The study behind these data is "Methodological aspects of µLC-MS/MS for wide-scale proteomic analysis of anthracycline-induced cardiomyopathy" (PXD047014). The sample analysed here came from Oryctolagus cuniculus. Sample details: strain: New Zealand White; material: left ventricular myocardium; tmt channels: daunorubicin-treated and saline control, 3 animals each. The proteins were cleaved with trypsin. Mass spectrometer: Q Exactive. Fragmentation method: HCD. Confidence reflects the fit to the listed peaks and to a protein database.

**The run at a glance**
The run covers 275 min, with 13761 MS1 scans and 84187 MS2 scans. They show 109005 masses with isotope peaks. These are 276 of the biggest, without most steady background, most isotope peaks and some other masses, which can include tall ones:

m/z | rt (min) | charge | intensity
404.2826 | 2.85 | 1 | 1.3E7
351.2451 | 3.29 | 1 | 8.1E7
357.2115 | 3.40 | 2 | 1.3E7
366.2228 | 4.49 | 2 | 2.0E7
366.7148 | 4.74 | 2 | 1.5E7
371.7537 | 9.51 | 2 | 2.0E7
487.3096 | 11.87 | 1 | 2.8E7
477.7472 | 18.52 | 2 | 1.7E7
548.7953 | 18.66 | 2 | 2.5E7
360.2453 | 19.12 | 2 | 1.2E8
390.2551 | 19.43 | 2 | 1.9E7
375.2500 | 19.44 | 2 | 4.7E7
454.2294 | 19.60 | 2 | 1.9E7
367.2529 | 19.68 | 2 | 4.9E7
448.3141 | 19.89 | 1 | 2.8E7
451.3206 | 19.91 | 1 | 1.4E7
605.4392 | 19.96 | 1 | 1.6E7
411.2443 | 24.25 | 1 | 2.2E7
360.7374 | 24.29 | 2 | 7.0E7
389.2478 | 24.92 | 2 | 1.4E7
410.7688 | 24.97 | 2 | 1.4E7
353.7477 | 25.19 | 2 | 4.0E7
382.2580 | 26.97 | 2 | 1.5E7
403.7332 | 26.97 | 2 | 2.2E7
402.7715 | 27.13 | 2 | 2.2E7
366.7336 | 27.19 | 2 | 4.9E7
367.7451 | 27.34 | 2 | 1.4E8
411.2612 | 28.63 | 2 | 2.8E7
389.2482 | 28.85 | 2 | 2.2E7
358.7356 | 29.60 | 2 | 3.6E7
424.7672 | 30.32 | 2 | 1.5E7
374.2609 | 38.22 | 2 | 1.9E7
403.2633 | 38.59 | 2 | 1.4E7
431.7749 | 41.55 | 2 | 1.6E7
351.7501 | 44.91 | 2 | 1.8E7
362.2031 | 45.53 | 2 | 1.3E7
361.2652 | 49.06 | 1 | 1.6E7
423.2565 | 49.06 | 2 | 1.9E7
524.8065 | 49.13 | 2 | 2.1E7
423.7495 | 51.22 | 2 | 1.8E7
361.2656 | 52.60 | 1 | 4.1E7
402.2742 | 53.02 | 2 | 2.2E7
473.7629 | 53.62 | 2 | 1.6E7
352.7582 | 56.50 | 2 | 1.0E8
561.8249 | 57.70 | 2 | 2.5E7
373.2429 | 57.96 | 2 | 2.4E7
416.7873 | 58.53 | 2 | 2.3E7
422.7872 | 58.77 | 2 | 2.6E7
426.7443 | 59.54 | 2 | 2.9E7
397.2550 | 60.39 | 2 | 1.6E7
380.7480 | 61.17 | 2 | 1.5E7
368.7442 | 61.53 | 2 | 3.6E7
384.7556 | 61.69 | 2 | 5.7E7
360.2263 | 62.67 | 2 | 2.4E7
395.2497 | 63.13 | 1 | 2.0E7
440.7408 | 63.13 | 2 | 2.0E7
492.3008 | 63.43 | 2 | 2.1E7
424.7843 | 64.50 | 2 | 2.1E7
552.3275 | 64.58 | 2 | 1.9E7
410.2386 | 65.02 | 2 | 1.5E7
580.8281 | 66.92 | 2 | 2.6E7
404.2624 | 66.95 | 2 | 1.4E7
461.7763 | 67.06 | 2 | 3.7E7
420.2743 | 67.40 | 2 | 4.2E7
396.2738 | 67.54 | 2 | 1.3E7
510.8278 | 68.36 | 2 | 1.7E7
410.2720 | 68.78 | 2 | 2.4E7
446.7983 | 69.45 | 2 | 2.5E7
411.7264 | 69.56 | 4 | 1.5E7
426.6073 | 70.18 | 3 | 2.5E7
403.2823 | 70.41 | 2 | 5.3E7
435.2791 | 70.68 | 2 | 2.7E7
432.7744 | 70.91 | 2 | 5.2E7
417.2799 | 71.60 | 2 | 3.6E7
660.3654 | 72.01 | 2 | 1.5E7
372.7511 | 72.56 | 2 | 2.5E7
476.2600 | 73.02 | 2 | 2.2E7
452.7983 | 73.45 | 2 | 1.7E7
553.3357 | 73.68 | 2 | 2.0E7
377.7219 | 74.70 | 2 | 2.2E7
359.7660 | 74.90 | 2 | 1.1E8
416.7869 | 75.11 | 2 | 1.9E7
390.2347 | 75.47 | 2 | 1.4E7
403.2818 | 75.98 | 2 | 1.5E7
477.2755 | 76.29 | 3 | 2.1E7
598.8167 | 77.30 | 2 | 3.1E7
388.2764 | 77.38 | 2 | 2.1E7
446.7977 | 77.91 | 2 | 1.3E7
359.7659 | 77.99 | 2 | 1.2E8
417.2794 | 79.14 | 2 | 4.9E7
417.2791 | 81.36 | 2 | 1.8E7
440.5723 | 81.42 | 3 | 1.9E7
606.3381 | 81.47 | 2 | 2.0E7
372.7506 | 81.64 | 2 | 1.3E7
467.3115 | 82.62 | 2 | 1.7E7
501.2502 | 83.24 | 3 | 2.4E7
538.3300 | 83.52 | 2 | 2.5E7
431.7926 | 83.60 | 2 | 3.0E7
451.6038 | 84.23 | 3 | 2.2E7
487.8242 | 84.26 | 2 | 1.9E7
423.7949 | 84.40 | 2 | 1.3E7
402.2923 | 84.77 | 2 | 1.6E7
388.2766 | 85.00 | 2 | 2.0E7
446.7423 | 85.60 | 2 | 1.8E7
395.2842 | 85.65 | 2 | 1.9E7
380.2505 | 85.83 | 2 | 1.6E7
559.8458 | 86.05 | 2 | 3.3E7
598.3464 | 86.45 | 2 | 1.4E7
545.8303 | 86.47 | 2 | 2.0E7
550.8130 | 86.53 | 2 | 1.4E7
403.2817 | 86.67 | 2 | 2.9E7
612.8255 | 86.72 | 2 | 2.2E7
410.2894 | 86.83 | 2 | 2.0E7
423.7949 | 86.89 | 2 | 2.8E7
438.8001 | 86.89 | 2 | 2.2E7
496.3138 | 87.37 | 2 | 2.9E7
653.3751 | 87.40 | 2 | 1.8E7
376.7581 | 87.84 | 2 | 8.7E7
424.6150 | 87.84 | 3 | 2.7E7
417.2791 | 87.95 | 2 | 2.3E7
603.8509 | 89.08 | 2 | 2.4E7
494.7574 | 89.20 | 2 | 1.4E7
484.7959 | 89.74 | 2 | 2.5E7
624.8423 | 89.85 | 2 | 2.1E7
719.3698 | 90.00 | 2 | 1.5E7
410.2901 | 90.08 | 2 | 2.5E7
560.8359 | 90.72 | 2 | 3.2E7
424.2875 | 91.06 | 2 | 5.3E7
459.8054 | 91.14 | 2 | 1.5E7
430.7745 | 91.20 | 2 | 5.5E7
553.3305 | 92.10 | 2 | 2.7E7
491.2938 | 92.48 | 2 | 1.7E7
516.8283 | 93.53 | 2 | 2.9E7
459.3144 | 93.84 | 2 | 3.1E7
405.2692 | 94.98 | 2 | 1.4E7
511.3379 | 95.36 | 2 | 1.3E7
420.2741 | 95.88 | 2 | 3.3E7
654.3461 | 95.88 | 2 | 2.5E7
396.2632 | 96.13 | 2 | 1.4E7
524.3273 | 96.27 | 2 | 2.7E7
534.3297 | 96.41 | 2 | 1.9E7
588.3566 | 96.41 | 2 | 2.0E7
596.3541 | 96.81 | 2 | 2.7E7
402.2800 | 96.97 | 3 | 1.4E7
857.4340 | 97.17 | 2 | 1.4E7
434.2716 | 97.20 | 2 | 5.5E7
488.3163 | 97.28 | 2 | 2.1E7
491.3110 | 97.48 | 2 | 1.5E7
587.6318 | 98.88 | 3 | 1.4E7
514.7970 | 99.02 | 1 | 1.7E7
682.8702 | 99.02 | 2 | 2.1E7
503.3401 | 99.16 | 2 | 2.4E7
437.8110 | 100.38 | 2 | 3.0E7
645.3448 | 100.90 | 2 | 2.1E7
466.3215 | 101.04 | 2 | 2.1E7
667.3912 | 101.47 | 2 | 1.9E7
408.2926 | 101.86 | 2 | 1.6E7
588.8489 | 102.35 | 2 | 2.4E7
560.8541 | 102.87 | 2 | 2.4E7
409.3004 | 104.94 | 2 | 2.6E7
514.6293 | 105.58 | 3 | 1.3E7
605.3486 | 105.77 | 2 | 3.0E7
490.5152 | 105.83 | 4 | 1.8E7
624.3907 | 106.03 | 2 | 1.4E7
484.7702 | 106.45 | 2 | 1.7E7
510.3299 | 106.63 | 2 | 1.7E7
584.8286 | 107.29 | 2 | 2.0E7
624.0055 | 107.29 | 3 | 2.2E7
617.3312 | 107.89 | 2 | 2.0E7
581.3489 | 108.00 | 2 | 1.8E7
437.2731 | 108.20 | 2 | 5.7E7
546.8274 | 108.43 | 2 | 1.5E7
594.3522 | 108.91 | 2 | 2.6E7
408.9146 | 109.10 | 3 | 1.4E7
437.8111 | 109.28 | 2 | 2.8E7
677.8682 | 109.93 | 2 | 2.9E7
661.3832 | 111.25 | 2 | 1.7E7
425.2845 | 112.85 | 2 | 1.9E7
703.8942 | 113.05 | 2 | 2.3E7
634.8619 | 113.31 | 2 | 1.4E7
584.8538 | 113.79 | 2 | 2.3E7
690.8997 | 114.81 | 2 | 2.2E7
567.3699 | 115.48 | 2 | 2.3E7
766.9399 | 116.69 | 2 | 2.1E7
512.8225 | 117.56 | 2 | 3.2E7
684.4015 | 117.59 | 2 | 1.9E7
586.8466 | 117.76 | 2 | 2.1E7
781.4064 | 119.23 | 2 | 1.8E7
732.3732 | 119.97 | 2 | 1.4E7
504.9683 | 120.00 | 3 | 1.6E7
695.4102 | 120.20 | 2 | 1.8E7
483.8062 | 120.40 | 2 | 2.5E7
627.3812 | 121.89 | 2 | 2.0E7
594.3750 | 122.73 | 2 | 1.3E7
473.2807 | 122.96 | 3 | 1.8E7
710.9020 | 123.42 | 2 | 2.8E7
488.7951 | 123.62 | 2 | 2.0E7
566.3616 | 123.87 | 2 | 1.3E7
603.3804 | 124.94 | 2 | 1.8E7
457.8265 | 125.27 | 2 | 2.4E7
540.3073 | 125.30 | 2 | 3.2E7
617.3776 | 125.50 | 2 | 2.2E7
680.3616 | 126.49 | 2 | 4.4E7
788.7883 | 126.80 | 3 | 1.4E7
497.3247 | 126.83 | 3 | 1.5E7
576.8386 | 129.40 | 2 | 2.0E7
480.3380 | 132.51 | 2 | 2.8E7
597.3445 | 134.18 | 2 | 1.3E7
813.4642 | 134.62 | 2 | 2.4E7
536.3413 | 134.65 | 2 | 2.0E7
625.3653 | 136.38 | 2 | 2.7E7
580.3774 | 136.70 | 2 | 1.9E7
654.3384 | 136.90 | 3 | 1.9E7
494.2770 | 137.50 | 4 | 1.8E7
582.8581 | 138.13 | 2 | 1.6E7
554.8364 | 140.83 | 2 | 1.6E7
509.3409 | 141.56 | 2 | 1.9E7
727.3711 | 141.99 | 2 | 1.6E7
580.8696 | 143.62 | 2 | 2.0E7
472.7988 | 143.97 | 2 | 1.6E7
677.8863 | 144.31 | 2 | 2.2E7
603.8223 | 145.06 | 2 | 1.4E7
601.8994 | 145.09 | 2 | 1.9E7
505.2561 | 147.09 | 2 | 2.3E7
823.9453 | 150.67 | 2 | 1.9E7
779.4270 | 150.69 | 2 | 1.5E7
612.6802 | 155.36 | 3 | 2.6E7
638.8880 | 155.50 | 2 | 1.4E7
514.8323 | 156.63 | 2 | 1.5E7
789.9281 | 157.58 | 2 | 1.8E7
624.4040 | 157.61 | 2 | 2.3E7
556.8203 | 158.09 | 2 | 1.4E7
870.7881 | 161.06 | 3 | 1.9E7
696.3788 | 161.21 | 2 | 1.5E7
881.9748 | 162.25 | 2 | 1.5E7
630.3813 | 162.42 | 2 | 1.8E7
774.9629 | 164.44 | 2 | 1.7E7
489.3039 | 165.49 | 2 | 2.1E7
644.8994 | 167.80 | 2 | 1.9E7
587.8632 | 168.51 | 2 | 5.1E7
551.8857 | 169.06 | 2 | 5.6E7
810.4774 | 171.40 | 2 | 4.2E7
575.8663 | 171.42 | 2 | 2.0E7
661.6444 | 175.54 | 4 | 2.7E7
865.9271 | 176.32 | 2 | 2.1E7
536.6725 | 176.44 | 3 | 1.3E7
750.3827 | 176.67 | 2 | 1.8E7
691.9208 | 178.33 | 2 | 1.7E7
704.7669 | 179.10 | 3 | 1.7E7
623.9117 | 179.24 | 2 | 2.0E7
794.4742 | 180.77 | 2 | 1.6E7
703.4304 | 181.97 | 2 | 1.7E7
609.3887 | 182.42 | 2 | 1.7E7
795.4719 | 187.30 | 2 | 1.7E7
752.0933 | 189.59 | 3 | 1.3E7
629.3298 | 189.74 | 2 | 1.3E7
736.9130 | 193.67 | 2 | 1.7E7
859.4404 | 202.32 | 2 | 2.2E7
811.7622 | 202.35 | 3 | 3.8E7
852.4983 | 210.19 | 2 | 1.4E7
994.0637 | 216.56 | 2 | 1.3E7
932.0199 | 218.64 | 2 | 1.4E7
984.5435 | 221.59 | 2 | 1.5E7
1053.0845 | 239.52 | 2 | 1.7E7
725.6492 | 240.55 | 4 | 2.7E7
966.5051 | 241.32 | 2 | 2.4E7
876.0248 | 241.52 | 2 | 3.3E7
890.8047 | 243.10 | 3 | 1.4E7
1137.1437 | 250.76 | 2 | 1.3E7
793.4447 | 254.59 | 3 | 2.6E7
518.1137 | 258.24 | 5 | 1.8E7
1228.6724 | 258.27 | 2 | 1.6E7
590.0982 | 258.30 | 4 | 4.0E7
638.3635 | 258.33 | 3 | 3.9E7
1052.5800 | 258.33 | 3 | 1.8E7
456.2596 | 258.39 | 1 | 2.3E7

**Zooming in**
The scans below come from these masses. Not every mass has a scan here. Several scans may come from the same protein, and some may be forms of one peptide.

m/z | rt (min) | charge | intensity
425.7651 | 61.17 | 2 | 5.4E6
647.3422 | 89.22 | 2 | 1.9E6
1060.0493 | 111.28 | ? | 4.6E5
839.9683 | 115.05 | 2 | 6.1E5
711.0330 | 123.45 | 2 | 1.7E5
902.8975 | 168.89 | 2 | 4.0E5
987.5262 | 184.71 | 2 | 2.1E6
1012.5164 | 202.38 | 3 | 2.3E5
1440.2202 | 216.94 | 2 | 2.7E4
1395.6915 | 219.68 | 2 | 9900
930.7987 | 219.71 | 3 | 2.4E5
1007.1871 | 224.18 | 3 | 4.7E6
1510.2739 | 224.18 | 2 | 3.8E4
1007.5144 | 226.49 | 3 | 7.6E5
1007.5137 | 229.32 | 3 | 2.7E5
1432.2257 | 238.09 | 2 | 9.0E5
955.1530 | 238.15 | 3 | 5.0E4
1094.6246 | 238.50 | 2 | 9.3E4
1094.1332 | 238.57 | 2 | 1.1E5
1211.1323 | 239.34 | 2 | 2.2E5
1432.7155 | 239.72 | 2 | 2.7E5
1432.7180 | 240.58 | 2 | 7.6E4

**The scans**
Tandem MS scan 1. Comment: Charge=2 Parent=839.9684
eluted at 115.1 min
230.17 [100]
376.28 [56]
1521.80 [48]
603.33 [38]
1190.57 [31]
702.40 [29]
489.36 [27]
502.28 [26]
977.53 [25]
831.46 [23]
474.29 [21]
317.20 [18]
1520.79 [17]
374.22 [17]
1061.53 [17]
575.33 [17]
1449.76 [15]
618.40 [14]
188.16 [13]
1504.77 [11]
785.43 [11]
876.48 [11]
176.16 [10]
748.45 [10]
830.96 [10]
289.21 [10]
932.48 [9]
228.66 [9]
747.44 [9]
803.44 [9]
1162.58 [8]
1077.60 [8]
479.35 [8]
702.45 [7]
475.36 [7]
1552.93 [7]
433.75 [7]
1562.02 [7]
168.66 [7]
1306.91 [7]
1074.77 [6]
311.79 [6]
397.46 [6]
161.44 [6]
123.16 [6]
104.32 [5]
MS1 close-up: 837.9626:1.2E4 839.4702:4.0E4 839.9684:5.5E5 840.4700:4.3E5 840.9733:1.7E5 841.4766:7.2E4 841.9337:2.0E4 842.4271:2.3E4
Possible sequences:
1. [TMT6plex]-SGQTVTEEEIK[TMT6plex], confident
Fragment annotation:
* 230.17 = whole tag
* 289.21 = a1
* 317.20 = b1
* 374.22 = b2
* 376.28 = y1
* 474.29 = a3
* 489.36 = y2
* 502.28 = b3
* 575.33 = a4
* 603.33 = b4
* 618.40 = y3
* 702.40 = b5
* 747.44 = y4
* 785.43 = b6-H2O
* 803.44 = b6
* 830.96 = precursor-H2O^2+
* 831.46 = precursor-NH3^2+
* 876.48 = y5
* 932.48 = b7
* 977.53 = y6
* 1061.53 = b8
* 1162.58 = a9
* 1190.57 = b9

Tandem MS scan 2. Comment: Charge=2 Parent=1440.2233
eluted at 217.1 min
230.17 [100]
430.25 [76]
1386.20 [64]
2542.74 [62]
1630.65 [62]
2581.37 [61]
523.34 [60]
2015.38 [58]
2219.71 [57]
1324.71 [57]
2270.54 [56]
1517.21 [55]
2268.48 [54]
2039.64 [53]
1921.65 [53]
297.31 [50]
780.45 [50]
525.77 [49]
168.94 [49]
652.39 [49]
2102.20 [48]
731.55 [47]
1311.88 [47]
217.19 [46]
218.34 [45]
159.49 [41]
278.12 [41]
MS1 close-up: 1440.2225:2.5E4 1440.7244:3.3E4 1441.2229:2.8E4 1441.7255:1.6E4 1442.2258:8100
Possible sequences:
1. [TMT6plex]-AEGANSNVFSM[Oxidation]FEQTQIQEFK[TMT6plex], possible
Fragment annotation:
* 230.17 = whole tag
* 430.25 = b2
* 523.34 = y2
* 652.39 = y3
* 780.45 = y4

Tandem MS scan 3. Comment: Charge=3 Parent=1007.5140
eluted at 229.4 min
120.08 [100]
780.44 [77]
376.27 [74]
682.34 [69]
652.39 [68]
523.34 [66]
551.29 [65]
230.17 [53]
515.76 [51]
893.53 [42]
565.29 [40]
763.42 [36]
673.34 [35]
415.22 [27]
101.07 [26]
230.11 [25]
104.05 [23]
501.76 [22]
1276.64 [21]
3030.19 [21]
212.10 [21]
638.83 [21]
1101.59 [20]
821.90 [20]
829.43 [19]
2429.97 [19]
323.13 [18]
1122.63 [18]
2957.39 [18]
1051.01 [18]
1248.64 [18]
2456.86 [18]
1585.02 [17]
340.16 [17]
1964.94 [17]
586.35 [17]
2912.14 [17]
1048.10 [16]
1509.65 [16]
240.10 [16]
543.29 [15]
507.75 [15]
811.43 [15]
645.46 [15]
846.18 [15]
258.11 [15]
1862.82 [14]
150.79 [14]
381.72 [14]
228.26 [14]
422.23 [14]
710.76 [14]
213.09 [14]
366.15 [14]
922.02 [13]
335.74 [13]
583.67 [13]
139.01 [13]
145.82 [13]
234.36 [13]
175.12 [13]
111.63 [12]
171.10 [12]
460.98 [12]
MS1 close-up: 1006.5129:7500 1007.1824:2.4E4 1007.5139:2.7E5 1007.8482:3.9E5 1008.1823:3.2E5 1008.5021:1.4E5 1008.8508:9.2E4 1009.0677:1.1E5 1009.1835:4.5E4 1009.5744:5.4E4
Possible sequences:
1. [TMT6plex]-RAEGAN[Deamidated]SNVFSMFEQTQIQEFK[TMT6plex], probable
Fragment annotation:
* 101.07 = immonium Q
* 104.05 = immonium M
* 120.08 = immonium F
* 212.10 = internal QT-H2O
* 230.11 = internal QT
* 230.17 = whole tag
* 240.10 = internal EQ-H2O
* 258.11 = internal EQ
* 366.15 = internal FSM
* 376.27 = y1
* 381.72 = y4-H2O^2+
* 415.22 = b6^2+
* 515.76 = b8^2+
* 523.34 = y2
* 565.29 = b9^2+
* 586.35 = b3
* 638.83 = b10^2+
* 652.39 = y3
* 673.34 = b11-H2O^2+
* 682.34 = b11^2+
* 763.42 = y4-NH3
* 780.44 = y4
* 811.43 = b6-H2O
* 829.43 = b6
* 893.53 = y5
* 1122.63 = y7
* 1276.64 = b10

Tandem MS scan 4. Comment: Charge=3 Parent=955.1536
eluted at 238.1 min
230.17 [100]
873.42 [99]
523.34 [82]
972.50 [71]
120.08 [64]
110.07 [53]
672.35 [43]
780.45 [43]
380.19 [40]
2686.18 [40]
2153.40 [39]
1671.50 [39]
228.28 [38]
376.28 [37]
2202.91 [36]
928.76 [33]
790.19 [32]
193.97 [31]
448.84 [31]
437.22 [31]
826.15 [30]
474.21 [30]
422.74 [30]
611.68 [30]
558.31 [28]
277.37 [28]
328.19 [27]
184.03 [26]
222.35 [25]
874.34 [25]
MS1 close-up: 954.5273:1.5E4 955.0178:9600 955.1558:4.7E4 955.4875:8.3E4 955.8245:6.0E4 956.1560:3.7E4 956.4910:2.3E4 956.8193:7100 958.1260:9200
Compared with scan 3, this peptide measures about 157.08 Da lighter. The peaks in common include that scan's y1, y2 and y4. Moved by the same mass: scan 3's b6 to 672.35 (b5 here).
Possible sequences:
1. [TMT6plex]-AEGANSNVFSMFEQTQIQEFK[TMT6plex], probable
Fragment annotation:
* 120.08 = immonium F
* 230.17 = whole tag
* 376.28 = y1
* 523.34 = y2
* 558.31 = b4
* 672.35 = b5
* 780.45 = y4
* 873.42 = b7
* 972.50 = b8

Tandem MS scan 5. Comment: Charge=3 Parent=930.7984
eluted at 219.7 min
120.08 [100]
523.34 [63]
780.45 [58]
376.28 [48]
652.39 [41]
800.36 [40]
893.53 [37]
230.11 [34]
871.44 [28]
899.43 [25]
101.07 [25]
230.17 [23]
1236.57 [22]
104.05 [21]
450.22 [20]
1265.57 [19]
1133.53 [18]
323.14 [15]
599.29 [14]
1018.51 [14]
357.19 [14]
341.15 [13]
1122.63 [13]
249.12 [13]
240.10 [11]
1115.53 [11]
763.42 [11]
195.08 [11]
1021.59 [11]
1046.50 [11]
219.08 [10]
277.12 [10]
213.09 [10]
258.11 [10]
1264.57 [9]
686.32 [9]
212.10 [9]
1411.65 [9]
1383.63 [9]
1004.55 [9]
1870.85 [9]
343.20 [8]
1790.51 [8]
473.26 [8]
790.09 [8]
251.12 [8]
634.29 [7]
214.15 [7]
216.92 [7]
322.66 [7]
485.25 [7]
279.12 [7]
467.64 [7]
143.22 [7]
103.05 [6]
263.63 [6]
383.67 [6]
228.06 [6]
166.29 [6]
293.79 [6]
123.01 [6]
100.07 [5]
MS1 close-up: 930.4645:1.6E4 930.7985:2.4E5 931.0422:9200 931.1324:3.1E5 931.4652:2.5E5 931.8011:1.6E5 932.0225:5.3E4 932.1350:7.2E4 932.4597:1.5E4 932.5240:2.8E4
Relative to scan 4, the neutral mass is about 73.07 Da lighter. The peaks in common include that scan's y1, y2 and y4. Shifted by that mass: scan 4's b4 to 485.25 (b5 here), b5 to 599.29 (b6 here), b7 to 800.36 (b8 here), b8 to 899.43 (b9 here).
Possible sequences:
1. RAEGANSNVFSMFEQTQIQEFK[TMT6plex], confident
Fragment annotation:
* 101.07 = immonium Q
* 104.05 = immonium M
* 120.08 = immonium F
* 212.10 = internal QT-H2O
* 219.08 = internal SM
* 230.11 = internal QT
* 230.17 = whole tag
* 240.10 = internal EQ-H2O
* 249.12 = internal FE-CO
* 251.12 = internal MF-CO
* 258.11 = internal EQ
* 277.12 = internal FE
* 279.12 = internal MF
* 343.20 = internal TQI
* 357.19 = b3
* 376.28 = y1
* 450.22 = b9^2+
* 485.25 = b5
* 523.34 = y2
* 599.29 = b6
* 652.39 = y3
* 686.32 = b7
* 763.42 = y4-NH3
* 780.45 = y4
* 800.36 = b8
* 871.44 = a9
* 893.53 = y5
* 899.43 = b9
* 1004.55 = y6-NH3
* 1018.51 = a10
* 1021.59 = y6
* 1046.50 = b10
* 1115.53 = b11-H2O
* 1122.63 = y7
* 1133.53 = b11
* 1236.57 = a12
* 1264.57 = b12
* 1411.65 = b13

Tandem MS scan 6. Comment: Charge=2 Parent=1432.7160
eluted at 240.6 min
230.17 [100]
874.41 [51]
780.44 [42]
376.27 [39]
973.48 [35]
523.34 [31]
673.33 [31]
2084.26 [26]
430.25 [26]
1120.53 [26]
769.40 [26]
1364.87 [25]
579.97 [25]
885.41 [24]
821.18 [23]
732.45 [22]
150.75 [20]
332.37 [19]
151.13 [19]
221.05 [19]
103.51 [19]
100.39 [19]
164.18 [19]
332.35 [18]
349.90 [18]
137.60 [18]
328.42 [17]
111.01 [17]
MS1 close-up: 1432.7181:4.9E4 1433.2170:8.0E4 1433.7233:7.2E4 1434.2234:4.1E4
Relative to scan 4, this peptide measures about 0.98 Da heavier. Recurring here: scan 4's y1, y2 and y4. Moved by the same mass: that scan's b5 to 673.33, b7 to 874.41, b8 to 973.48.
Possible sequences:
1. [TMT6plex]-AEGAN[Deamidated]SNVFSMFEQTQIQEFK[TMT6plex], likely
2. [TMT6plex]-AEGANSN[Deamidated]VFSMFEQTQIQEFK[TMT6plex], unlikely
The site of the modification is ambiguous.
Fragment annotation under the best match:
* 230.17 = whole tag
* 376.27 = y1
* 430.25 = b2
* 523.34 = y2
* 673.33 = b5
* 780.44 = y4
* 874.41 = b7
* 973.48 = b8
* 1120.53 = b9

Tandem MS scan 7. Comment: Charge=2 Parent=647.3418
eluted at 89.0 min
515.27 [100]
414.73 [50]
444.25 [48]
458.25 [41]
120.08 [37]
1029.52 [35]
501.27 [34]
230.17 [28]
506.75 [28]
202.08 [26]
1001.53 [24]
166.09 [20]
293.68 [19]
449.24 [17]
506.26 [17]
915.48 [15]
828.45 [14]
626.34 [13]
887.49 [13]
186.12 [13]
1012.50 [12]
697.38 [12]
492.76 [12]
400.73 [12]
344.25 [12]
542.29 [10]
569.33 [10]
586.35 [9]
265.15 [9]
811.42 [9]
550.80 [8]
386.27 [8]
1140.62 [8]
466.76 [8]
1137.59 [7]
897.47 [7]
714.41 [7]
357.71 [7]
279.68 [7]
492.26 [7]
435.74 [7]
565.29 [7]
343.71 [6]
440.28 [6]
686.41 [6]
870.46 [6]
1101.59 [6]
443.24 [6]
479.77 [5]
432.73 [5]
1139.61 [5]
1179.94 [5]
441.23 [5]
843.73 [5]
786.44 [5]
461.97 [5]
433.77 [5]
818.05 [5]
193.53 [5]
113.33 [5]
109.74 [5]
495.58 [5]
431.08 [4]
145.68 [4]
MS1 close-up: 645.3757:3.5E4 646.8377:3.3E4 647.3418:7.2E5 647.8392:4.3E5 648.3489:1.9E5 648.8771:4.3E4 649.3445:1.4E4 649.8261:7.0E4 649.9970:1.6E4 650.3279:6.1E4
Possible sequences:
1. [TMT6plex]-RAEGANSNVF, confident
Fragment annotation:
* 120.08 = immonium F
* 166.09 = y1
* 202.08 = internal NS
* 230.17 = whole tag
* 265.15 = y2
* 357.71 = b5^2+
* 386.27 = b1
* 414.73 = b6^2+
* 440.28 = b2-NH3
* 449.24 = b7-H2O^2+
* 458.25 = b7^2+
* 506.26 = b8-H2O^2+
* 506.75 = b8-NH3^2+
* 515.27 = b8^2+
* 569.33 = b3-NH3
* 586.35 = b3
* 626.34 = b4-NH3
* 686.41 = a5
* 697.38 = b5-NH3
* 714.41 = b5
* 811.42 = b6-NH3
* 828.45 = b6
* 887.49 = a7
* 897.47 = b7-H2O
* 915.48 = b7
* 1001.53 = a8
* 1012.50 = b8-NH3
* 1029.52 = b8

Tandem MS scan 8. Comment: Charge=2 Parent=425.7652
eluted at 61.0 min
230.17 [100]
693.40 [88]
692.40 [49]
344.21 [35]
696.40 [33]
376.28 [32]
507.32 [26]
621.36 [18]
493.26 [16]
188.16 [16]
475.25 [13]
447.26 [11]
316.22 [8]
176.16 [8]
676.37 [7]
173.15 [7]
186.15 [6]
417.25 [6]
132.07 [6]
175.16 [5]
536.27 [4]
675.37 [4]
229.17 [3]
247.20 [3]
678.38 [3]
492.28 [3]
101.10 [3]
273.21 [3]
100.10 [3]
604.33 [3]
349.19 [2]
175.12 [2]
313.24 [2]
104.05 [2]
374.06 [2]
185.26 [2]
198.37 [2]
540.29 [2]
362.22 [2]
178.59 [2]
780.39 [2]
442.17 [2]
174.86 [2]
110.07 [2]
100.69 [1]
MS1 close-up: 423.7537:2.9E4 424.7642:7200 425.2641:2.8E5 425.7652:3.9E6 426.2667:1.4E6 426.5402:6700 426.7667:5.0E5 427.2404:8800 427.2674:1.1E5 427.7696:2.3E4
Possible sequences: unknown

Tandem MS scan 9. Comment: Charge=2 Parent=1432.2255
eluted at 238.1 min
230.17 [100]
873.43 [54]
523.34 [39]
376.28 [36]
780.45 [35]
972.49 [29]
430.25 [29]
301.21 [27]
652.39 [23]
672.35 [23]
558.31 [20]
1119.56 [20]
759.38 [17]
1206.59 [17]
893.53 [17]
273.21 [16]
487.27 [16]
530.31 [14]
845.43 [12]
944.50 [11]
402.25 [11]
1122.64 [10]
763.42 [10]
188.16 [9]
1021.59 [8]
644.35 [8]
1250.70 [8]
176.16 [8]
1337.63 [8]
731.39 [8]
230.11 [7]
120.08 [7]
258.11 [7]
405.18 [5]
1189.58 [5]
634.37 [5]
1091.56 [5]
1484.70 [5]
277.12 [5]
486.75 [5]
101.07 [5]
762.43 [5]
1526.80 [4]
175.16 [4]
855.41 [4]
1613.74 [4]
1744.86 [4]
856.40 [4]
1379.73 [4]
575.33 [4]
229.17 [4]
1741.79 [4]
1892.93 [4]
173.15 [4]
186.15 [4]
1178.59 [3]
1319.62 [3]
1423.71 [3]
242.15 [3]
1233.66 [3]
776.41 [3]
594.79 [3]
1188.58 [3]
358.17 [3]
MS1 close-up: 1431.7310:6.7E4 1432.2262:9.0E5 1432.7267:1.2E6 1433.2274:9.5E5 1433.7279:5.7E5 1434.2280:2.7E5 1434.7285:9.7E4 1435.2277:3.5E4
The same neutral mass as scan 4, in a different charge state and at about the same time. The peaks in common include scan 4's b4, b5, b7, b8, y1, y2 and y4.
Possible sequences:
1. [TMT6plex]-AEGANSNVFSMFEQTQIQEFK[TMT6plex], confident
Fragment annotation:
* 101.07 = immonium Q
* 120.08 = immonium F
* 230.11 = internal QT
* 230.17 = whole tag
* 242.15 = internal QI
* 258.11 = internal EQ
* 273.21 = a1
* 277.12 = internal FE
* 301.21 = b1
* 358.17 = internal QTQ
* 376.28 = y1
* 402.25 = a2
* 405.18 = internal FEQ
* 430.25 = b2
* 487.27 = b3
* 523.34 = y2
* 530.31 = a4
* 558.31 = b4
* 634.37 = y3-H2O
* 644.35 = a5
* 652.39 = y3
* 672.35 = b5
* 731.39 = a6
* 759.38 = b6
* 762.43 = y4-H2O
* 763.42 = y4-NH3
* 780.45 = y4
* 845.43 = a7
* 855.41 = b7-H2O
* 856.40 = b7-NH3
* 873.43 = b7
* 893.53 = y5
* 944.50 = a8
* 972.49 = b8
* 1021.59 = y6
* 1091.56 = a9
* 1119.56 = b9
* 1122.64 = y7
* 1178.59 = a10
* 1188.58 = b10-H2O
* 1206.59 = b10
* 1233.66 = y8-NH3
* 1250.70 = y8
* 1319.62 = b11-H2O
* 1337.63 = b11
* 1379.73 = y9
* 1423.71 = precursor-NH3^2+
* 1484.70 = b12
* 1526.80 = y10
* 1613.74 = b13
* 1741.79 = b14

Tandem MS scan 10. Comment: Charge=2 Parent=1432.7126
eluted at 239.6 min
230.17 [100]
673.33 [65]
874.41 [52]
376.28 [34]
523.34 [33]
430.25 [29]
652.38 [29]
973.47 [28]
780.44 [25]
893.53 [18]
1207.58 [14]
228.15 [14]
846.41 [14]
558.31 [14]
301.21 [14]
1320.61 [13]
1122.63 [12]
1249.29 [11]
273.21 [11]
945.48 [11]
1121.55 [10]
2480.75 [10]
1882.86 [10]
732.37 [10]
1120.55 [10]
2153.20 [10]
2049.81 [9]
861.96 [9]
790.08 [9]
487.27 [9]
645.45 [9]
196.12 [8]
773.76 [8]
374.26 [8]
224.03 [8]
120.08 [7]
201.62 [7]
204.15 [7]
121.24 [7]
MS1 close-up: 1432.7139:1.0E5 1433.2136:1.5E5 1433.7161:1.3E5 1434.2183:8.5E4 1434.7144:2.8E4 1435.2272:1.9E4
Against scan 4, this peptide measures about 0.97 Da heavier. Recurring here: scan 4's b4, y1, y2 and y4. Moved by the same mass: scan 4's b5 to 673.33, b7 to 874.41, b8 to 973.47.
Possible sequences:
1. [TMT6plex]-AEGAN[Deamidated]SNVFSMFEQTQIQEFK[TMT6plex], probable
Fragment annotation:
* 120.08 = immonium F
* 230.17 = whole tag
* 273.21 = a1
* 301.21 = b1
* 376.28 = y1
* 430.25 = b2
* 487.27 = b3
* 523.34 = y2
* 558.31 = b4
* 652.38 = y3
* 673.33 = b5
* 780.44 = y4
* 846.41 = a7
* 874.41 = b7
* 893.53 = y5
* 945.48 = a8
* 973.47 = b8
* 1120.55 = b9
* 1121.55 = b9 iso1
* 1122.63 = y7
* 1207.58 = b10
* 1320.61 = b11-H2O

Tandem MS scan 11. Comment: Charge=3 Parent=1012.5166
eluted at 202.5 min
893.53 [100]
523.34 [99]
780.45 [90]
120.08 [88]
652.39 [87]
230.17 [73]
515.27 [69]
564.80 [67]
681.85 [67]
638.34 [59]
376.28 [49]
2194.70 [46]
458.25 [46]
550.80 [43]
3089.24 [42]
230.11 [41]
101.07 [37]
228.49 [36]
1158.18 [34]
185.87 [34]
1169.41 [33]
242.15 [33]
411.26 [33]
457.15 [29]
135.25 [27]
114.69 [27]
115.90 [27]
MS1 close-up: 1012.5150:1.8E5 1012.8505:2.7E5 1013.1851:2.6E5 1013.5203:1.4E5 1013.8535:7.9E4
Compared with scan 5, this peptide measures about 245.15 Da heavier. Shared peaks include that scan's y1, y2, y3, y4 and y5.
Possible sequences:
1. [TMT6plex]-RAEGANSNVFSM[Oxidation]FEQTQIQEFK[TMT6plex], probable
Fragment annotation:
* 101.07 = immonium Q
* 120.08 = immonium F
* 230.11 = internal QT
* 230.17 = whole tag
* 242.15 = internal QI
* 376.28 = y1
* 458.25 = b7^2+
* 515.27 = b8^2+
* 523.34 = y2
* 564.80 = b9^2+
* 638.34 = b10^2+
* 652.39 = y3
* 681.85 = b11^2+
* 780.45 = y4
* 893.53 = y5

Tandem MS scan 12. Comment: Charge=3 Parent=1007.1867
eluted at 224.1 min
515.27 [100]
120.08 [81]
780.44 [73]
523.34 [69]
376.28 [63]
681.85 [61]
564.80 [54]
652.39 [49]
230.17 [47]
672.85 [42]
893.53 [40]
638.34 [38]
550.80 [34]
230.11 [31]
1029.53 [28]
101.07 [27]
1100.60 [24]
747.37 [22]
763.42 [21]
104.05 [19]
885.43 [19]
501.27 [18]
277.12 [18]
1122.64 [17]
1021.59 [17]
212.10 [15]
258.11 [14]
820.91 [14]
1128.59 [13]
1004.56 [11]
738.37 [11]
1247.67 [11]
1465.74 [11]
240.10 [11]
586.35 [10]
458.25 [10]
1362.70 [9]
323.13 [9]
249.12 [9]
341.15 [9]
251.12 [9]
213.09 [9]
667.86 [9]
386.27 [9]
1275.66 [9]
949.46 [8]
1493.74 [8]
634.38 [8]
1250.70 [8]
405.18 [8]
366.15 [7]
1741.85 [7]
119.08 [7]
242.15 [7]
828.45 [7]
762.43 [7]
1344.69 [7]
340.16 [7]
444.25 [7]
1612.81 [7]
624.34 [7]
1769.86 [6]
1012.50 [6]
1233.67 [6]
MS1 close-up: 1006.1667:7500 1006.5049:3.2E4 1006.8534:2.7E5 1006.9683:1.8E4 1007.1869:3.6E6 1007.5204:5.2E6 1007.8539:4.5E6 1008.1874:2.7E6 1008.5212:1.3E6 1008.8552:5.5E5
Compared with scan 5, the neutral mass is about 229.16 Da heavier. Shared peaks include that scan's y1, y2, y3, y4, y5, y6 and y7. Shifted by that mass, divided by the ion's charge: that scan's b3 to 586.35, b6 to 828.45, b8 to 1029.53, b9 to 1128.59, b9^2+ to 564.80.
Possible sequences:
1. [TMT6plex]-RAEGANSNVFSMFEQTQIQEFK[TMT6plex], confident
Fragment annotation:
* 101.07 = immonium Q
* 104.05 = immonium M
* 120.08 = immonium F
* 212.10 = internal QT-H2O
* 230.11 = internal QT
* 230.17 = whole tag
* 240.10 = internal EQ-H2O
* 242.15 = internal QI
* 249.12 = internal FE-CO
* 258.11 = internal EQ
* 277.12 = internal FE
* 366.15 = internal FSM
* 376.28 = y1
* 386.27 = b1
* 405.18 = internal FEQ
* 458.25 = b7^2+
* 515.27 = b8^2+
* 523.34 = y2
* 564.80 = b9^2+
* 586.35 = b3
* 634.38 = y3-H2O
* 638.34 = b10^2+
* 652.39 = y3
* 672.85 = b11-H2O^2+
* 681.85 = b11^2+
* 738.37 = b12-H2O^2+
* 747.37 = b12^2+
* 762.43 = y4-H2O
* 763.42 = y4-NH3
* 780.44 = y4
* 820.91 = b13^2+
* 828.45 = b6
* 885.43 = b14^2+
* 893.53 = y5
* 949.46 = b15^2+
* 1004.56 = y6-NH3
* 1012.50 = b8-NH3
* 1021.59 = y6
* 1029.53 = b8
* 1100.60 = a9
* 1122.64 = y7
* 1128.59 = b9
* 1233.67 = y8-NH3
* 1247.67 = a10
* 1250.70 = y8
* 1275.66 = b10
* 1344.69 = b11-H2O
* 1362.70 = b11
* 1465.74 = a12
* 1493.74 = b12
* 1741.85 = a14
* 1769.86 = b14

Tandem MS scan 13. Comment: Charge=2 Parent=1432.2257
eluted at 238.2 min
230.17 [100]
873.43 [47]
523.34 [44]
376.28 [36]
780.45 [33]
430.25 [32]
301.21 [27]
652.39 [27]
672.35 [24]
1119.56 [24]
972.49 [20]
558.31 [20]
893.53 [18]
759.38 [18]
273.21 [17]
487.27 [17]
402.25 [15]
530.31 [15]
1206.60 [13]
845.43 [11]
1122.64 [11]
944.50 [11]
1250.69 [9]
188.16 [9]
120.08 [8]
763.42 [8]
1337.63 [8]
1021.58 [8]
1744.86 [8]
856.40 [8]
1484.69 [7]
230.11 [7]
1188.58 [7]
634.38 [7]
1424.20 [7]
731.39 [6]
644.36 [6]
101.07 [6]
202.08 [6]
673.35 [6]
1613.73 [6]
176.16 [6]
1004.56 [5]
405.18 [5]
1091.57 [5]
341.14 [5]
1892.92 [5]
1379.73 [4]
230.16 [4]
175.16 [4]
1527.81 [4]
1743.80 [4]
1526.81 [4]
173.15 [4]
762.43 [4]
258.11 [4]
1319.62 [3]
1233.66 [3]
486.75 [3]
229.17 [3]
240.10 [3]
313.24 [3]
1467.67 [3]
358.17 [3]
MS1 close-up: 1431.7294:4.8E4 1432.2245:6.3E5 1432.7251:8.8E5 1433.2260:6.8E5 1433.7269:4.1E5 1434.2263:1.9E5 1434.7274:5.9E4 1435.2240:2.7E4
The same precursor as scan 9 and at about the same time. Recurring here: that scan's y3, y4, y5, y6, y7, y8, y9 and y10.
Possible sequences:
1. [TMT6plex]-AEGANSNVFSMFEQTQIQEFK[TMT6plex], confident
Fragment annotation:
* 101.07 = immonium Q
* 120.08 = immonium F
* 202.08 = internal NS
* 230.11 = internal QT
* 230.17 = whole tag
* 240.10 = internal EQ-H2O
* 258.11 = internal EQ
* 273.21 = a1
* 301.21 = b1
* 358.17 = internal QTQ
* 376.28 = y1
* 402.25 = a2
* 405.18 = internal FEQ
* 430.25 = b2
* 487.27 = b3
* 523.34 = y2
* 530.31 = a4
* 558.31 = b4
* 634.38 = y3-H2O
* 644.36 = a5
* 652.39 = y3
* 672.35 = b5
* 731.39 = a6
* 759.38 = b6
* 762.43 = y4-H2O
* 763.42 = y4-NH3
* 780.45 = y4
* 845.43 = a7
* 856.40 = b7-NH3
* 873.43 = b7
* 893.53 = y5
* 944.50 = a8
* 972.49 = b8
* 1004.56 = y6-NH3
* 1021.58 = y6
* 1091.57 = a9
* 1119.56 = b9
* 1122.64 = y7
* 1188.58 = b10-H2O
* 1206.60 = b10
* 1233.66 = y8-NH3
* 1250.69 = y8
* 1319.62 = b11-H2O
* 1337.63 = b11
* 1379.73 = y9
* 1467.67 = b12-NH3
* 1526.81 = y10
* 1527.81 = y10 iso1
* 1613.73 = b13

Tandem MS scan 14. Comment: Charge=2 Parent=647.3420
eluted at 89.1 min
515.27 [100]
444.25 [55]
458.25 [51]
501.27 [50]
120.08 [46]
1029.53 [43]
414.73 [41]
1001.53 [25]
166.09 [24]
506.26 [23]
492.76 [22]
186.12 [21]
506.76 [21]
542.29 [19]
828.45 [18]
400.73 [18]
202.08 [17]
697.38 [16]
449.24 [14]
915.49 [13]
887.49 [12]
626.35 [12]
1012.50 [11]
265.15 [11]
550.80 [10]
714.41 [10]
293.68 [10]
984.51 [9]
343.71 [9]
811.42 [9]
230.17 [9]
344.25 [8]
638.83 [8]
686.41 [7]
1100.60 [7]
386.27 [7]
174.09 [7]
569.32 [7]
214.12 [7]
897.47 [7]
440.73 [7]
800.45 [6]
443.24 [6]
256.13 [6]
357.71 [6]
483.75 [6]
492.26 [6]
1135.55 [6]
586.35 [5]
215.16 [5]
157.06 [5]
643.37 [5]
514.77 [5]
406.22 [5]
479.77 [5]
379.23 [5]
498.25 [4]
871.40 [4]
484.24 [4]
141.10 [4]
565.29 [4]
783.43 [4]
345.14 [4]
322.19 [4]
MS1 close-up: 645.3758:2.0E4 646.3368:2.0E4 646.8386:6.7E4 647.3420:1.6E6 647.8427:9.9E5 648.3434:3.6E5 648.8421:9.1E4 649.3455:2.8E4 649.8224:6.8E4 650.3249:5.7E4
The same precursor as scan 7 and at about the same time. The peaks in common include that scan's b6, b6^2+, b7, b7^2+, b8, b8^2+, y1 and y2.
Possible sequences:
1. [TMT6plex]-RAEGANSNVF, confident
Fragment annotation:
* 120.08 = immonium F
* 166.09 = y1
* 174.09 = internal NS-CO
* 186.12 = internal NV-CO
* 202.08 = internal NS
* 214.12 = internal NV
* 230.17 = whole tag
* 265.15 = y2
* 357.71 = b5^2+
* 386.27 = b1
* 406.22 = b6-NH3^2+
* 414.73 = b6^2+
* 449.24 = b7-H2O^2+
* 458.25 = b7^2+
* 506.26 = b8-H2O^2+
* 506.76 = b8-NH3^2+
* 515.27 = b8^2+
* 569.32 = b3-NH3
* 586.35 = b3
* 626.35 = b4-NH3
* 638.83 = precursor-NH3^2+
* 643.37 = b4
* 686.41 = a5
* 697.38 = b5-NH3
* 714.41 = b5
* 800.45 = a6
* 811.42 = b6-NH3
* 828.45 = b6
* 887.49 = a7
* 897.47 = b7-H2O
* 915.49 = b7
* 1001.53 = a8
* 1012.50 = b8-NH3
* 1029.53 = b8

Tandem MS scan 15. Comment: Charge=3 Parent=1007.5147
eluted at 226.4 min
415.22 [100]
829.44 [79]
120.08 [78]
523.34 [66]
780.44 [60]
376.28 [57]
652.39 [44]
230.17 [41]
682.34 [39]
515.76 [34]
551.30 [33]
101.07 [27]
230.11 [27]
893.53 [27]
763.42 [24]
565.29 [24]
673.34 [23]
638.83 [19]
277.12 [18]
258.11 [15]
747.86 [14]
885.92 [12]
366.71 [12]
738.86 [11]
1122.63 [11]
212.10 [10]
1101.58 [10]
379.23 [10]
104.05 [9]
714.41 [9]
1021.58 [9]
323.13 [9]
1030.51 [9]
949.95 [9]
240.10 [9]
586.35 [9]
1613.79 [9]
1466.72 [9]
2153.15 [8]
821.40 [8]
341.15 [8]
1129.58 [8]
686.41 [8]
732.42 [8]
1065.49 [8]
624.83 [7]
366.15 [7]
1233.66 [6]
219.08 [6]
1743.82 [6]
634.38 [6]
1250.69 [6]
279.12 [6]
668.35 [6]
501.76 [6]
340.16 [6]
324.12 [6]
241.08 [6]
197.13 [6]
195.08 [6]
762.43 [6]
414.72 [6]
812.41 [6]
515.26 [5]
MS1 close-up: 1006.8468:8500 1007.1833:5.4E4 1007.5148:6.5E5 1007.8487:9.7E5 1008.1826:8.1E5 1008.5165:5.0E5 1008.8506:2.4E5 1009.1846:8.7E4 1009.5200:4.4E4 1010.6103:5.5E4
Same precursor as scan 3, but 3 min earlier. Recurring here: scan 3's b10^2+, b11^2+, y1, y2, y3, y4, y5 and y7.
Possible sequences:
1. [TMT6plex]-RAEGAN[Deamidated]SNVFSMFEQTQIQEFK[TMT6plex], confident
Fragment annotation:
* 101.07 = immonium Q
* 104.05 = immonium M
* 120.08 = immonium F
* 212.10 = internal QT-H2O
* 219.08 = internal SM
* 230.11 = internal QT
* 230.17 = whole tag
* 240.10 = internal EQ-H2O
* 258.11 = internal EQ
* 277.12 = internal FE
* 279.12 = internal MF
* 366.15 = internal FSM
* 376.28 = y1
* 415.22 = b6^2+
* 515.76 = b8^2+
* 523.34 = y2
* 565.29 = b9^2+
* 586.35 = b3
* 634.38 = y3-H2O
* 638.83 = b10^2+
* 652.39 = y3
* 673.34 = b11-H2O^2+
* 682.34 = b11^2+
* 686.41 = a5
* 714.41 = b5
* 738.86 = b12-H2O^2+
* 747.86 = b12^2+
* 762.43 = y4-H2O
* 763.42 = y4-NH3
* 780.44 = y4
* 812.41 = b6-NH3
* 821.40 = b13^2+
* 829.44 = b6
* 885.92 = b14^2+
* 893.53 = y5
* 949.95 = b15^2+
* 1021.58 = y6
* 1030.51 = b8
* 1101.58 = a9
* 1122.63 = y7
* 1129.58 = b9
* 1233.66 = y8-NH3
* 1250.69 = y8

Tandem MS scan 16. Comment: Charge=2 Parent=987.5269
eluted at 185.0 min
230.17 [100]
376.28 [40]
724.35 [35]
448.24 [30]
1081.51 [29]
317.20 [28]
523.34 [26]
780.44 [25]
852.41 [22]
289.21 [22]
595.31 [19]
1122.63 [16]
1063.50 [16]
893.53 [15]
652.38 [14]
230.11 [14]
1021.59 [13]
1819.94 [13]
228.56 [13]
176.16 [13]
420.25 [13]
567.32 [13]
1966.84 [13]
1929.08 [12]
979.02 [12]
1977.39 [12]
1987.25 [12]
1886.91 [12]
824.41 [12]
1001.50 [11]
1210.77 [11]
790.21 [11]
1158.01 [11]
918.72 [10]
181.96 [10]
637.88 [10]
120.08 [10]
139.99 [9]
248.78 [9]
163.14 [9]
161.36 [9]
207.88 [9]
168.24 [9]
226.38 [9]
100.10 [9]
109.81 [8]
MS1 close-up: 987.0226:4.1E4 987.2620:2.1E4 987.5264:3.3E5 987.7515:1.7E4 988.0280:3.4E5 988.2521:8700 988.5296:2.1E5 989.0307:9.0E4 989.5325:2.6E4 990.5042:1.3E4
Compared with scan 5, this peptide measures about 816.33 Da lighter. Shared peaks include scan 5's y1, y2, y3, y4, y5, y6 and y7. Moved by the same mass: scan 5's b11 to 317.20 (b1 here), b12 to 448.24 (b2 here), b13 to 595.31 (b3 here).
Possible sequences:
1. [TMT6plex]-SMFEQTQIQEFK[TMT6plex], confident
Fragment annotation:
* 120.08 = immonium F
* 230.11 = internal QT
* 230.17 = whole tag
* 289.21 = a1
* 317.20 = b1
* 376.28 = y1
* 420.25 = a2
* 448.24 = b2
* 523.34 = y2
* 567.32 = a3
* 595.31 = b3
* 652.38 = y3
* 724.35 = b4
* 780.44 = y4
* 824.41 = a5
* 852.41 = b5
* 893.53 = y5
* 1021.59 = y6
* 1063.50 = b7-H2O
* 1081.51 = b7
* 1122.63 = y7

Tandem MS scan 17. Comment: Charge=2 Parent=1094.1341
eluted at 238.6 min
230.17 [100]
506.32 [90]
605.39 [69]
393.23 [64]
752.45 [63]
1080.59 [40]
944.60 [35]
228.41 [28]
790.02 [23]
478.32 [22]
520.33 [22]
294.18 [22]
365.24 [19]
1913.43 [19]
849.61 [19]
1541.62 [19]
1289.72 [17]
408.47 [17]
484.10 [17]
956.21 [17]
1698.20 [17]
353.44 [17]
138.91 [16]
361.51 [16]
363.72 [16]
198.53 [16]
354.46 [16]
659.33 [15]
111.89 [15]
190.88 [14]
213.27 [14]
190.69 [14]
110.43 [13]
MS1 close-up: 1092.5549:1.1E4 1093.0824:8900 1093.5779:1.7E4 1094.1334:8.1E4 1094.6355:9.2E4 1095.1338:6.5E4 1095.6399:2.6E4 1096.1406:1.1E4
Possible sequences:
1. [TMT6plex]-YIVFVNDYPLTISGK[TMT6plex], confident
Fragment annotation:
* 230.17 = whole tag
* 365.24 = a1
* 393.23 = b1
* 478.32 = a2
* 506.32 = b2
* 520.33 = y3
* 605.39 = b3
* 752.45 = b4
* 944.60 = y7
* 1080.59 = b7

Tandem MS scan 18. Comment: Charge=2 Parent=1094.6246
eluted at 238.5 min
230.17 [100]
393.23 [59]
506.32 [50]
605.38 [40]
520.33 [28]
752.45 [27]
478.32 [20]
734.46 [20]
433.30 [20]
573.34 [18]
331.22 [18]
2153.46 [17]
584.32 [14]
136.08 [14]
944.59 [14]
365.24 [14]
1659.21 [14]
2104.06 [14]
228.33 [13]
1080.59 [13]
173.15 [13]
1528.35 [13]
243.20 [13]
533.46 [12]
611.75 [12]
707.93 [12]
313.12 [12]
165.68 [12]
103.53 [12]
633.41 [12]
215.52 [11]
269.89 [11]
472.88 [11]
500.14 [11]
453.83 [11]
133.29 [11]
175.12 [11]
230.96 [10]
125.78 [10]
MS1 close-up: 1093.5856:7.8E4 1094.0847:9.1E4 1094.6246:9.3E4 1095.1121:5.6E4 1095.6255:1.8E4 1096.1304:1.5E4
Possible sequences:
1. [TMT6plex]-YIVFVNDYPLTISGK[TMT6plex] with an M+1 precursor, probable
Fragment annotation:
* 136.08 = immonium Y
* 230.17 = whole tag
* 365.24 = a1
* 393.23 = b1
* 433.30 = y2
* 478.32 = a2
* 506.32 = b2
* 520.33 = y3
* 605.38 = b3
* 633.41 = y4
* 734.46 = y5
* 752.45 = b4
* 944.59 = y7
* 1080.59 = b7

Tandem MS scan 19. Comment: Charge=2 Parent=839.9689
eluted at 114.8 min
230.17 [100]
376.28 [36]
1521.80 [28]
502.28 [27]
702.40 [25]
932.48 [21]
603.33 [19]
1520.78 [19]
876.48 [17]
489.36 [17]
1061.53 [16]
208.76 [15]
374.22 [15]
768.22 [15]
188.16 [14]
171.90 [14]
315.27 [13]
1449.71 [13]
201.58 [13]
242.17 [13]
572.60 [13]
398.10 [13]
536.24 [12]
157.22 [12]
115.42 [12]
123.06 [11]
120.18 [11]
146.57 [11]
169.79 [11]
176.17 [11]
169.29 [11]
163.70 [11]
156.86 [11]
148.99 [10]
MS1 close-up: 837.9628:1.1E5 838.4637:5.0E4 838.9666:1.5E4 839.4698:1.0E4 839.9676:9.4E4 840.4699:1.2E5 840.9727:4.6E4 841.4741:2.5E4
Same precursor as scan 1 and at about the same time. Recurring here: that scan's b3, b4, b5, b7, b8, y1, y2 and y5.
Possible sequences:
1. [TMT6plex]-SGQTVTEEEIK[TMT6plex], confident
Fragment annotation:
* 230.17 = whole tag
* 374.22 = b2
* 376.28 = y1
* 489.36 = y2
* 502.28 = b3
* 603.33 = b4
* 702.40 = b5
* 876.48 = y5
* 932.48 = b7
* 1061.53 = b8

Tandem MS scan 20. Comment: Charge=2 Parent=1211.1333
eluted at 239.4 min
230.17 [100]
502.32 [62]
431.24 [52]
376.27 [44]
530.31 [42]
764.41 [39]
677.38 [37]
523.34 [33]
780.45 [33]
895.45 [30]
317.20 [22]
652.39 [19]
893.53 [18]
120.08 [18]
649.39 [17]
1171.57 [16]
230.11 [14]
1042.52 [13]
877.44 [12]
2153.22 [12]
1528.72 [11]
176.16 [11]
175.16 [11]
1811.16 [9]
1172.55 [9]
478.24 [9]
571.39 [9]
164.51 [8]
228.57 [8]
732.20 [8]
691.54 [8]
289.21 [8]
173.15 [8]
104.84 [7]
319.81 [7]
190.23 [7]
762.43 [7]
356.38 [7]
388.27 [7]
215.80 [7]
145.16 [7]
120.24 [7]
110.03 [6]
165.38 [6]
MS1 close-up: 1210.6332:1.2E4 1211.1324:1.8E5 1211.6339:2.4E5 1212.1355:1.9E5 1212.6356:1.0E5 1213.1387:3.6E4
Compared with scan 5, this peptide measures about 369.12 Da lighter. Recurring here: that scan's y1, y2, y3, y4 and y5. Shifted by that mass: scan 5's b7 to 317.20 (b1 here), b8 to 431.24 (b2 here), b9 to 530.31 (b3 here), b10 to 677.38 (b4 here), b11 to 764.41 (b5 here).
Possible sequences:
1. [TMT6plex]-SNVFSMFEQTQIQEFK[TMT6plex], confident
Fragment annotation:
* 120.08 = immonium F
* 230.11 = internal QT
* 230.17 = whole tag
* 289.21 = a1
* 317.20 = b1
* 376.27 = y1
* 431.24 = b2
* 502.32 = a3
* 523.34 = y2
* 530.31 = b3
* 649.39 = a4
* 652.39 = y3
* 677.38 = b4
* 762.43 = y4-H2O
* 764.41 = b5
* 780.45 = y4
* 877.44 = b6-H2O
* 893.53 = y5
* 895.45 = b6
* 1042.52 = b7
* 1171.57 = b8
* 1528.72 = b11

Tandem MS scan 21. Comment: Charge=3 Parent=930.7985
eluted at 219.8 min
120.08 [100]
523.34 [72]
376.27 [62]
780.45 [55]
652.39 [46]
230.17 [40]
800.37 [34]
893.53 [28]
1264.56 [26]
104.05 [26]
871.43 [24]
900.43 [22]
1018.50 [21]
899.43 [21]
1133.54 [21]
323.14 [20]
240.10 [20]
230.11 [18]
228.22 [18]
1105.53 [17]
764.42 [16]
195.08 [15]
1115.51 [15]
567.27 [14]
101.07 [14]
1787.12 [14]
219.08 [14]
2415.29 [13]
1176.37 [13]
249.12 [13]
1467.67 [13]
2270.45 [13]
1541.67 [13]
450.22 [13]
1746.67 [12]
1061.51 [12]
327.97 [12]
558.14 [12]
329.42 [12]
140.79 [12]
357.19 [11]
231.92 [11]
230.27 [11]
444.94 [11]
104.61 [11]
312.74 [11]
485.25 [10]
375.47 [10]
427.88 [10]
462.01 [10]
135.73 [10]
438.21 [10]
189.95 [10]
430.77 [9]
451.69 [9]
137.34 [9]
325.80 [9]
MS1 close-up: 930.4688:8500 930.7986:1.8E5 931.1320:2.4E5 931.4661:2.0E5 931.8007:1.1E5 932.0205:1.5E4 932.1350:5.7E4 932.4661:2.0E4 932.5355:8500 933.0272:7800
The same precursor as scan 5 and at about the same time. The peaks in common include scan 5's b9^2+, b11, b12, y1, y2, y3, y4 and y5.
Possible sequences:
1. RAEGANSNVFSMFEQTQIQEFK[TMT6plex], confident
Fragment annotation:
* 101.07 = immonium Q
* 104.05 = immonium M
* 120.08 = immonium F
* 219.08 = internal SM
* 230.11 = internal QT
* 230.17 = whole tag
* 357.19 = b3
* 376.27 = y1
* 450.22 = b9^2+
* 485.25 = b5
* 523.34 = y2
* 567.27 = b11^2+
* 652.39 = y3
* 780.45 = y4
* 800.37 = b8
* 871.43 = a9
* 893.53 = y5
* 899.43 = b9
* 900.43 = b9 iso1
* 1115.51 = b11-H2O
* 1133.54 = b11
* 1264.56 = b12

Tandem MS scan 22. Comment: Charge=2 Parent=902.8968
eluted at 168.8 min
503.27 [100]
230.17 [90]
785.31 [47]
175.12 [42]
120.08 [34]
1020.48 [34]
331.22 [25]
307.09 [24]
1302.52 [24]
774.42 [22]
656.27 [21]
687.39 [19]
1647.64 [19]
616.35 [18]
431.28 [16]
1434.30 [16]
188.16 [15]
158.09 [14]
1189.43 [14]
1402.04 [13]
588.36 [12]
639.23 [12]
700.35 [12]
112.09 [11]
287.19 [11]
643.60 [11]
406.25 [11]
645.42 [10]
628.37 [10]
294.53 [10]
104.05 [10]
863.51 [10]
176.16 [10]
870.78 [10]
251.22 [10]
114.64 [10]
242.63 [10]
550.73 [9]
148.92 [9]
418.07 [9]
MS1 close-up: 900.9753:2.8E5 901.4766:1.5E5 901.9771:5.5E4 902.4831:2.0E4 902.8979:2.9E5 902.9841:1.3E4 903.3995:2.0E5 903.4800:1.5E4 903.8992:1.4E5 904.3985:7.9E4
Possible sequences:
1. [TMT6plex]-TGDIASMDEQGFC[Methylthio]R, confident
Fragment annotation:
* 104.05 = immonium M
* 112.09 = immonium R-NH3
* 120.08 = immonium F
* 158.09 = y1-NH3
* 175.12 = y1
* 230.17 = whole tag
* 307.09 = y2-NH3
* 331.22 = b1
* 503.27 = b3
* 588.36 = a4
* 616.35 = b4
* 639.23 = y5-NH3
* 656.27 = y5
* 687.39 = b5
* 774.42 = b6
* 785.31 = y6
* 1020.48 = b8
* 1189.43 = y10
* 1302.52 = y11

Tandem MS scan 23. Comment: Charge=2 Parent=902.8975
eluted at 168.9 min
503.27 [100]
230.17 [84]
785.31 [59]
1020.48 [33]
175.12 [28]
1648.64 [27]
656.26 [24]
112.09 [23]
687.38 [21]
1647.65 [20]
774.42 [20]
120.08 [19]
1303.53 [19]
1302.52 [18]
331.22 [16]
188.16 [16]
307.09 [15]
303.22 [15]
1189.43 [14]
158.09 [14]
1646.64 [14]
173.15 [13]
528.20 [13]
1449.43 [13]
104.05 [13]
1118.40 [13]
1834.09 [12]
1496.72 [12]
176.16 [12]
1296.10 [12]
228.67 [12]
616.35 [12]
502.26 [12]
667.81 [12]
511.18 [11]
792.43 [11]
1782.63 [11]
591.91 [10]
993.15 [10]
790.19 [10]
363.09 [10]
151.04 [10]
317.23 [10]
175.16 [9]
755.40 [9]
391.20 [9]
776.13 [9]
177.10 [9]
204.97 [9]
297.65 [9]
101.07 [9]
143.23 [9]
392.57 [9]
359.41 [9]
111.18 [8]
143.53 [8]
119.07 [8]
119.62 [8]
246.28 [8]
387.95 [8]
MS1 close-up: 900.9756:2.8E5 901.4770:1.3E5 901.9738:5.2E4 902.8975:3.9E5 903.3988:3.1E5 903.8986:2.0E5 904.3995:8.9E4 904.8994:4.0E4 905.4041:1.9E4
Same precursor as scan 22 and at about the same time. Recurring here: that scan's b5, b6, b8, y1, y5, y6, y10 and y11.
Possible sequences:
1. [TMT6plex]-TGDIASMDEQGFC[Methylthio]R, confident
Fragment annotation:
* 101.07 = immonium Q
* 104.05 = immonium M
* 112.09 = immonium R-NH3
* 120.08 = immonium F
* 158.09 = y1-NH3
* 175.12 = y1
* 230.17 = whole tag
* 303.22 = a1
* 307.09 = y2-NH3
* 331.22 = b1
* 503.27 = b3
* 511.18 = y4-NH3
* 528.20 = y4
* 616.35 = b4
* 656.26 = y5
* 687.38 = b5
* 774.42 = b6
* 785.31 = y6
* 1020.48 = b8
* 1118.40 = y9
* 1189.43 = y10
* 1302.52 = y11
* 1303.53 = y11 iso1

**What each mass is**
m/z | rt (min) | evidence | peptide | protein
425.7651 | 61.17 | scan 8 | unknown | -
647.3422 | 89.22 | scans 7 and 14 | [TMT6plex]-RAEGANSNVF | MYL2
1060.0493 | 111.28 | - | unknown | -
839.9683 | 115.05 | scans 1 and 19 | [TMT6plex]-SGQTVTEEEIK[TMT6plex] | ACSF2
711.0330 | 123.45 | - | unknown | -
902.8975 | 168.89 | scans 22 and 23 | [TMT6plex]-TGDIASMDEQGFC[Methylthio]R | ACSF2
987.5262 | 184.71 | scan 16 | [TMT6plex]-SMFEQTQIQEFK[TMT6plex] | MYL2
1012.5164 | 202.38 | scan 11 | [TMT6plex]-RAEGANSNVFSM[Oxidation]FEQTQIQEFK[TMT6plex] | MYL2
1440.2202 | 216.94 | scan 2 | [TMT6plex]-AEGANSNVFSM[Oxidation]FEQTQIQEFK[TMT6plex] (uncertain) | MYL2, if the peptide is right
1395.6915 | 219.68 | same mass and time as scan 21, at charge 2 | RAEGANSNVFSMFEQTQIQEFK[TMT6plex] | MYL2
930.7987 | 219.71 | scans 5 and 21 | RAEGANSNVFSMFEQTQIQEFK[TMT6plex] | MYL2
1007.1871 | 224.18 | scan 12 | [TMT6plex]-RAEGANSNVFSMFEQTQIQEFK[TMT6plex] | MYL2
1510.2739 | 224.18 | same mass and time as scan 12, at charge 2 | [TMT6plex]-RAEGANSNVFSMFEQTQIQEFK[TMT6plex] | MYL2
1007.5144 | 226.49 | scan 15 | [TMT6plex]-RAEGAN[Deamidated]SNVFSMFEQTQIQEFK[TMT6plex] | MYL2
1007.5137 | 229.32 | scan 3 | [TMT6plex]-RAEGAN[Deamidated]SNVFSMFEQTQIQEFK[TMT6plex] | MYL2
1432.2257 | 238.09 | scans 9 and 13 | [TMT6plex]-AEGANSNVFSMFEQTQIQEFK[TMT6plex] | MYL2
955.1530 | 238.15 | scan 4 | [TMT6plex]-AEGANSNVFSMFEQTQIQEFK[TMT6plex] | MYL2
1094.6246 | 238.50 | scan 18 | [TMT6plex]-YIVFVNDYPLTISGK[TMT6plex] with an M+1 precursor | ACSF2
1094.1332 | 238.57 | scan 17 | [TMT6plex]-YIVFVNDYPLTISGK[TMT6plex] | ACSF2
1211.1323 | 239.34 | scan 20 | [TMT6plex]-SNVFSMFEQTQIQEFK[TMT6plex] | MYL2
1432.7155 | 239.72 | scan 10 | [TMT6plex]-AEGAN[Deamidated]SNVFSMFEQTQIQEFK[TMT6plex] | MYL2
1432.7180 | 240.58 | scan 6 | [TMT6plex]-AEGAN[Deamidated]SNVFSMFEQTQIQEFK[TMT6plex] (site uncertain) | MYL2

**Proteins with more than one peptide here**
- Scans 1, 17, 18, 19, 22 and 23: 3 peptides of Medium-chain acyl-CoA ligase ACSF2, mitochondrial (ACSF2, G1SI37). These scans cover residues 491-504, 560-570 and 585-599 of its 615 residues.
- Scans 3, 4, 5, 6, 7, 9, 10, 11, 12, 13, 14, 15, 16, 20 and 21: 5 peptides of Myosin regulatory light chain 2, ventricular/cardiac muscle isoform (MYL2, Q7M2V4). These scans cover residues 9-30 of its 165 residues. Scan 2 may belong here too.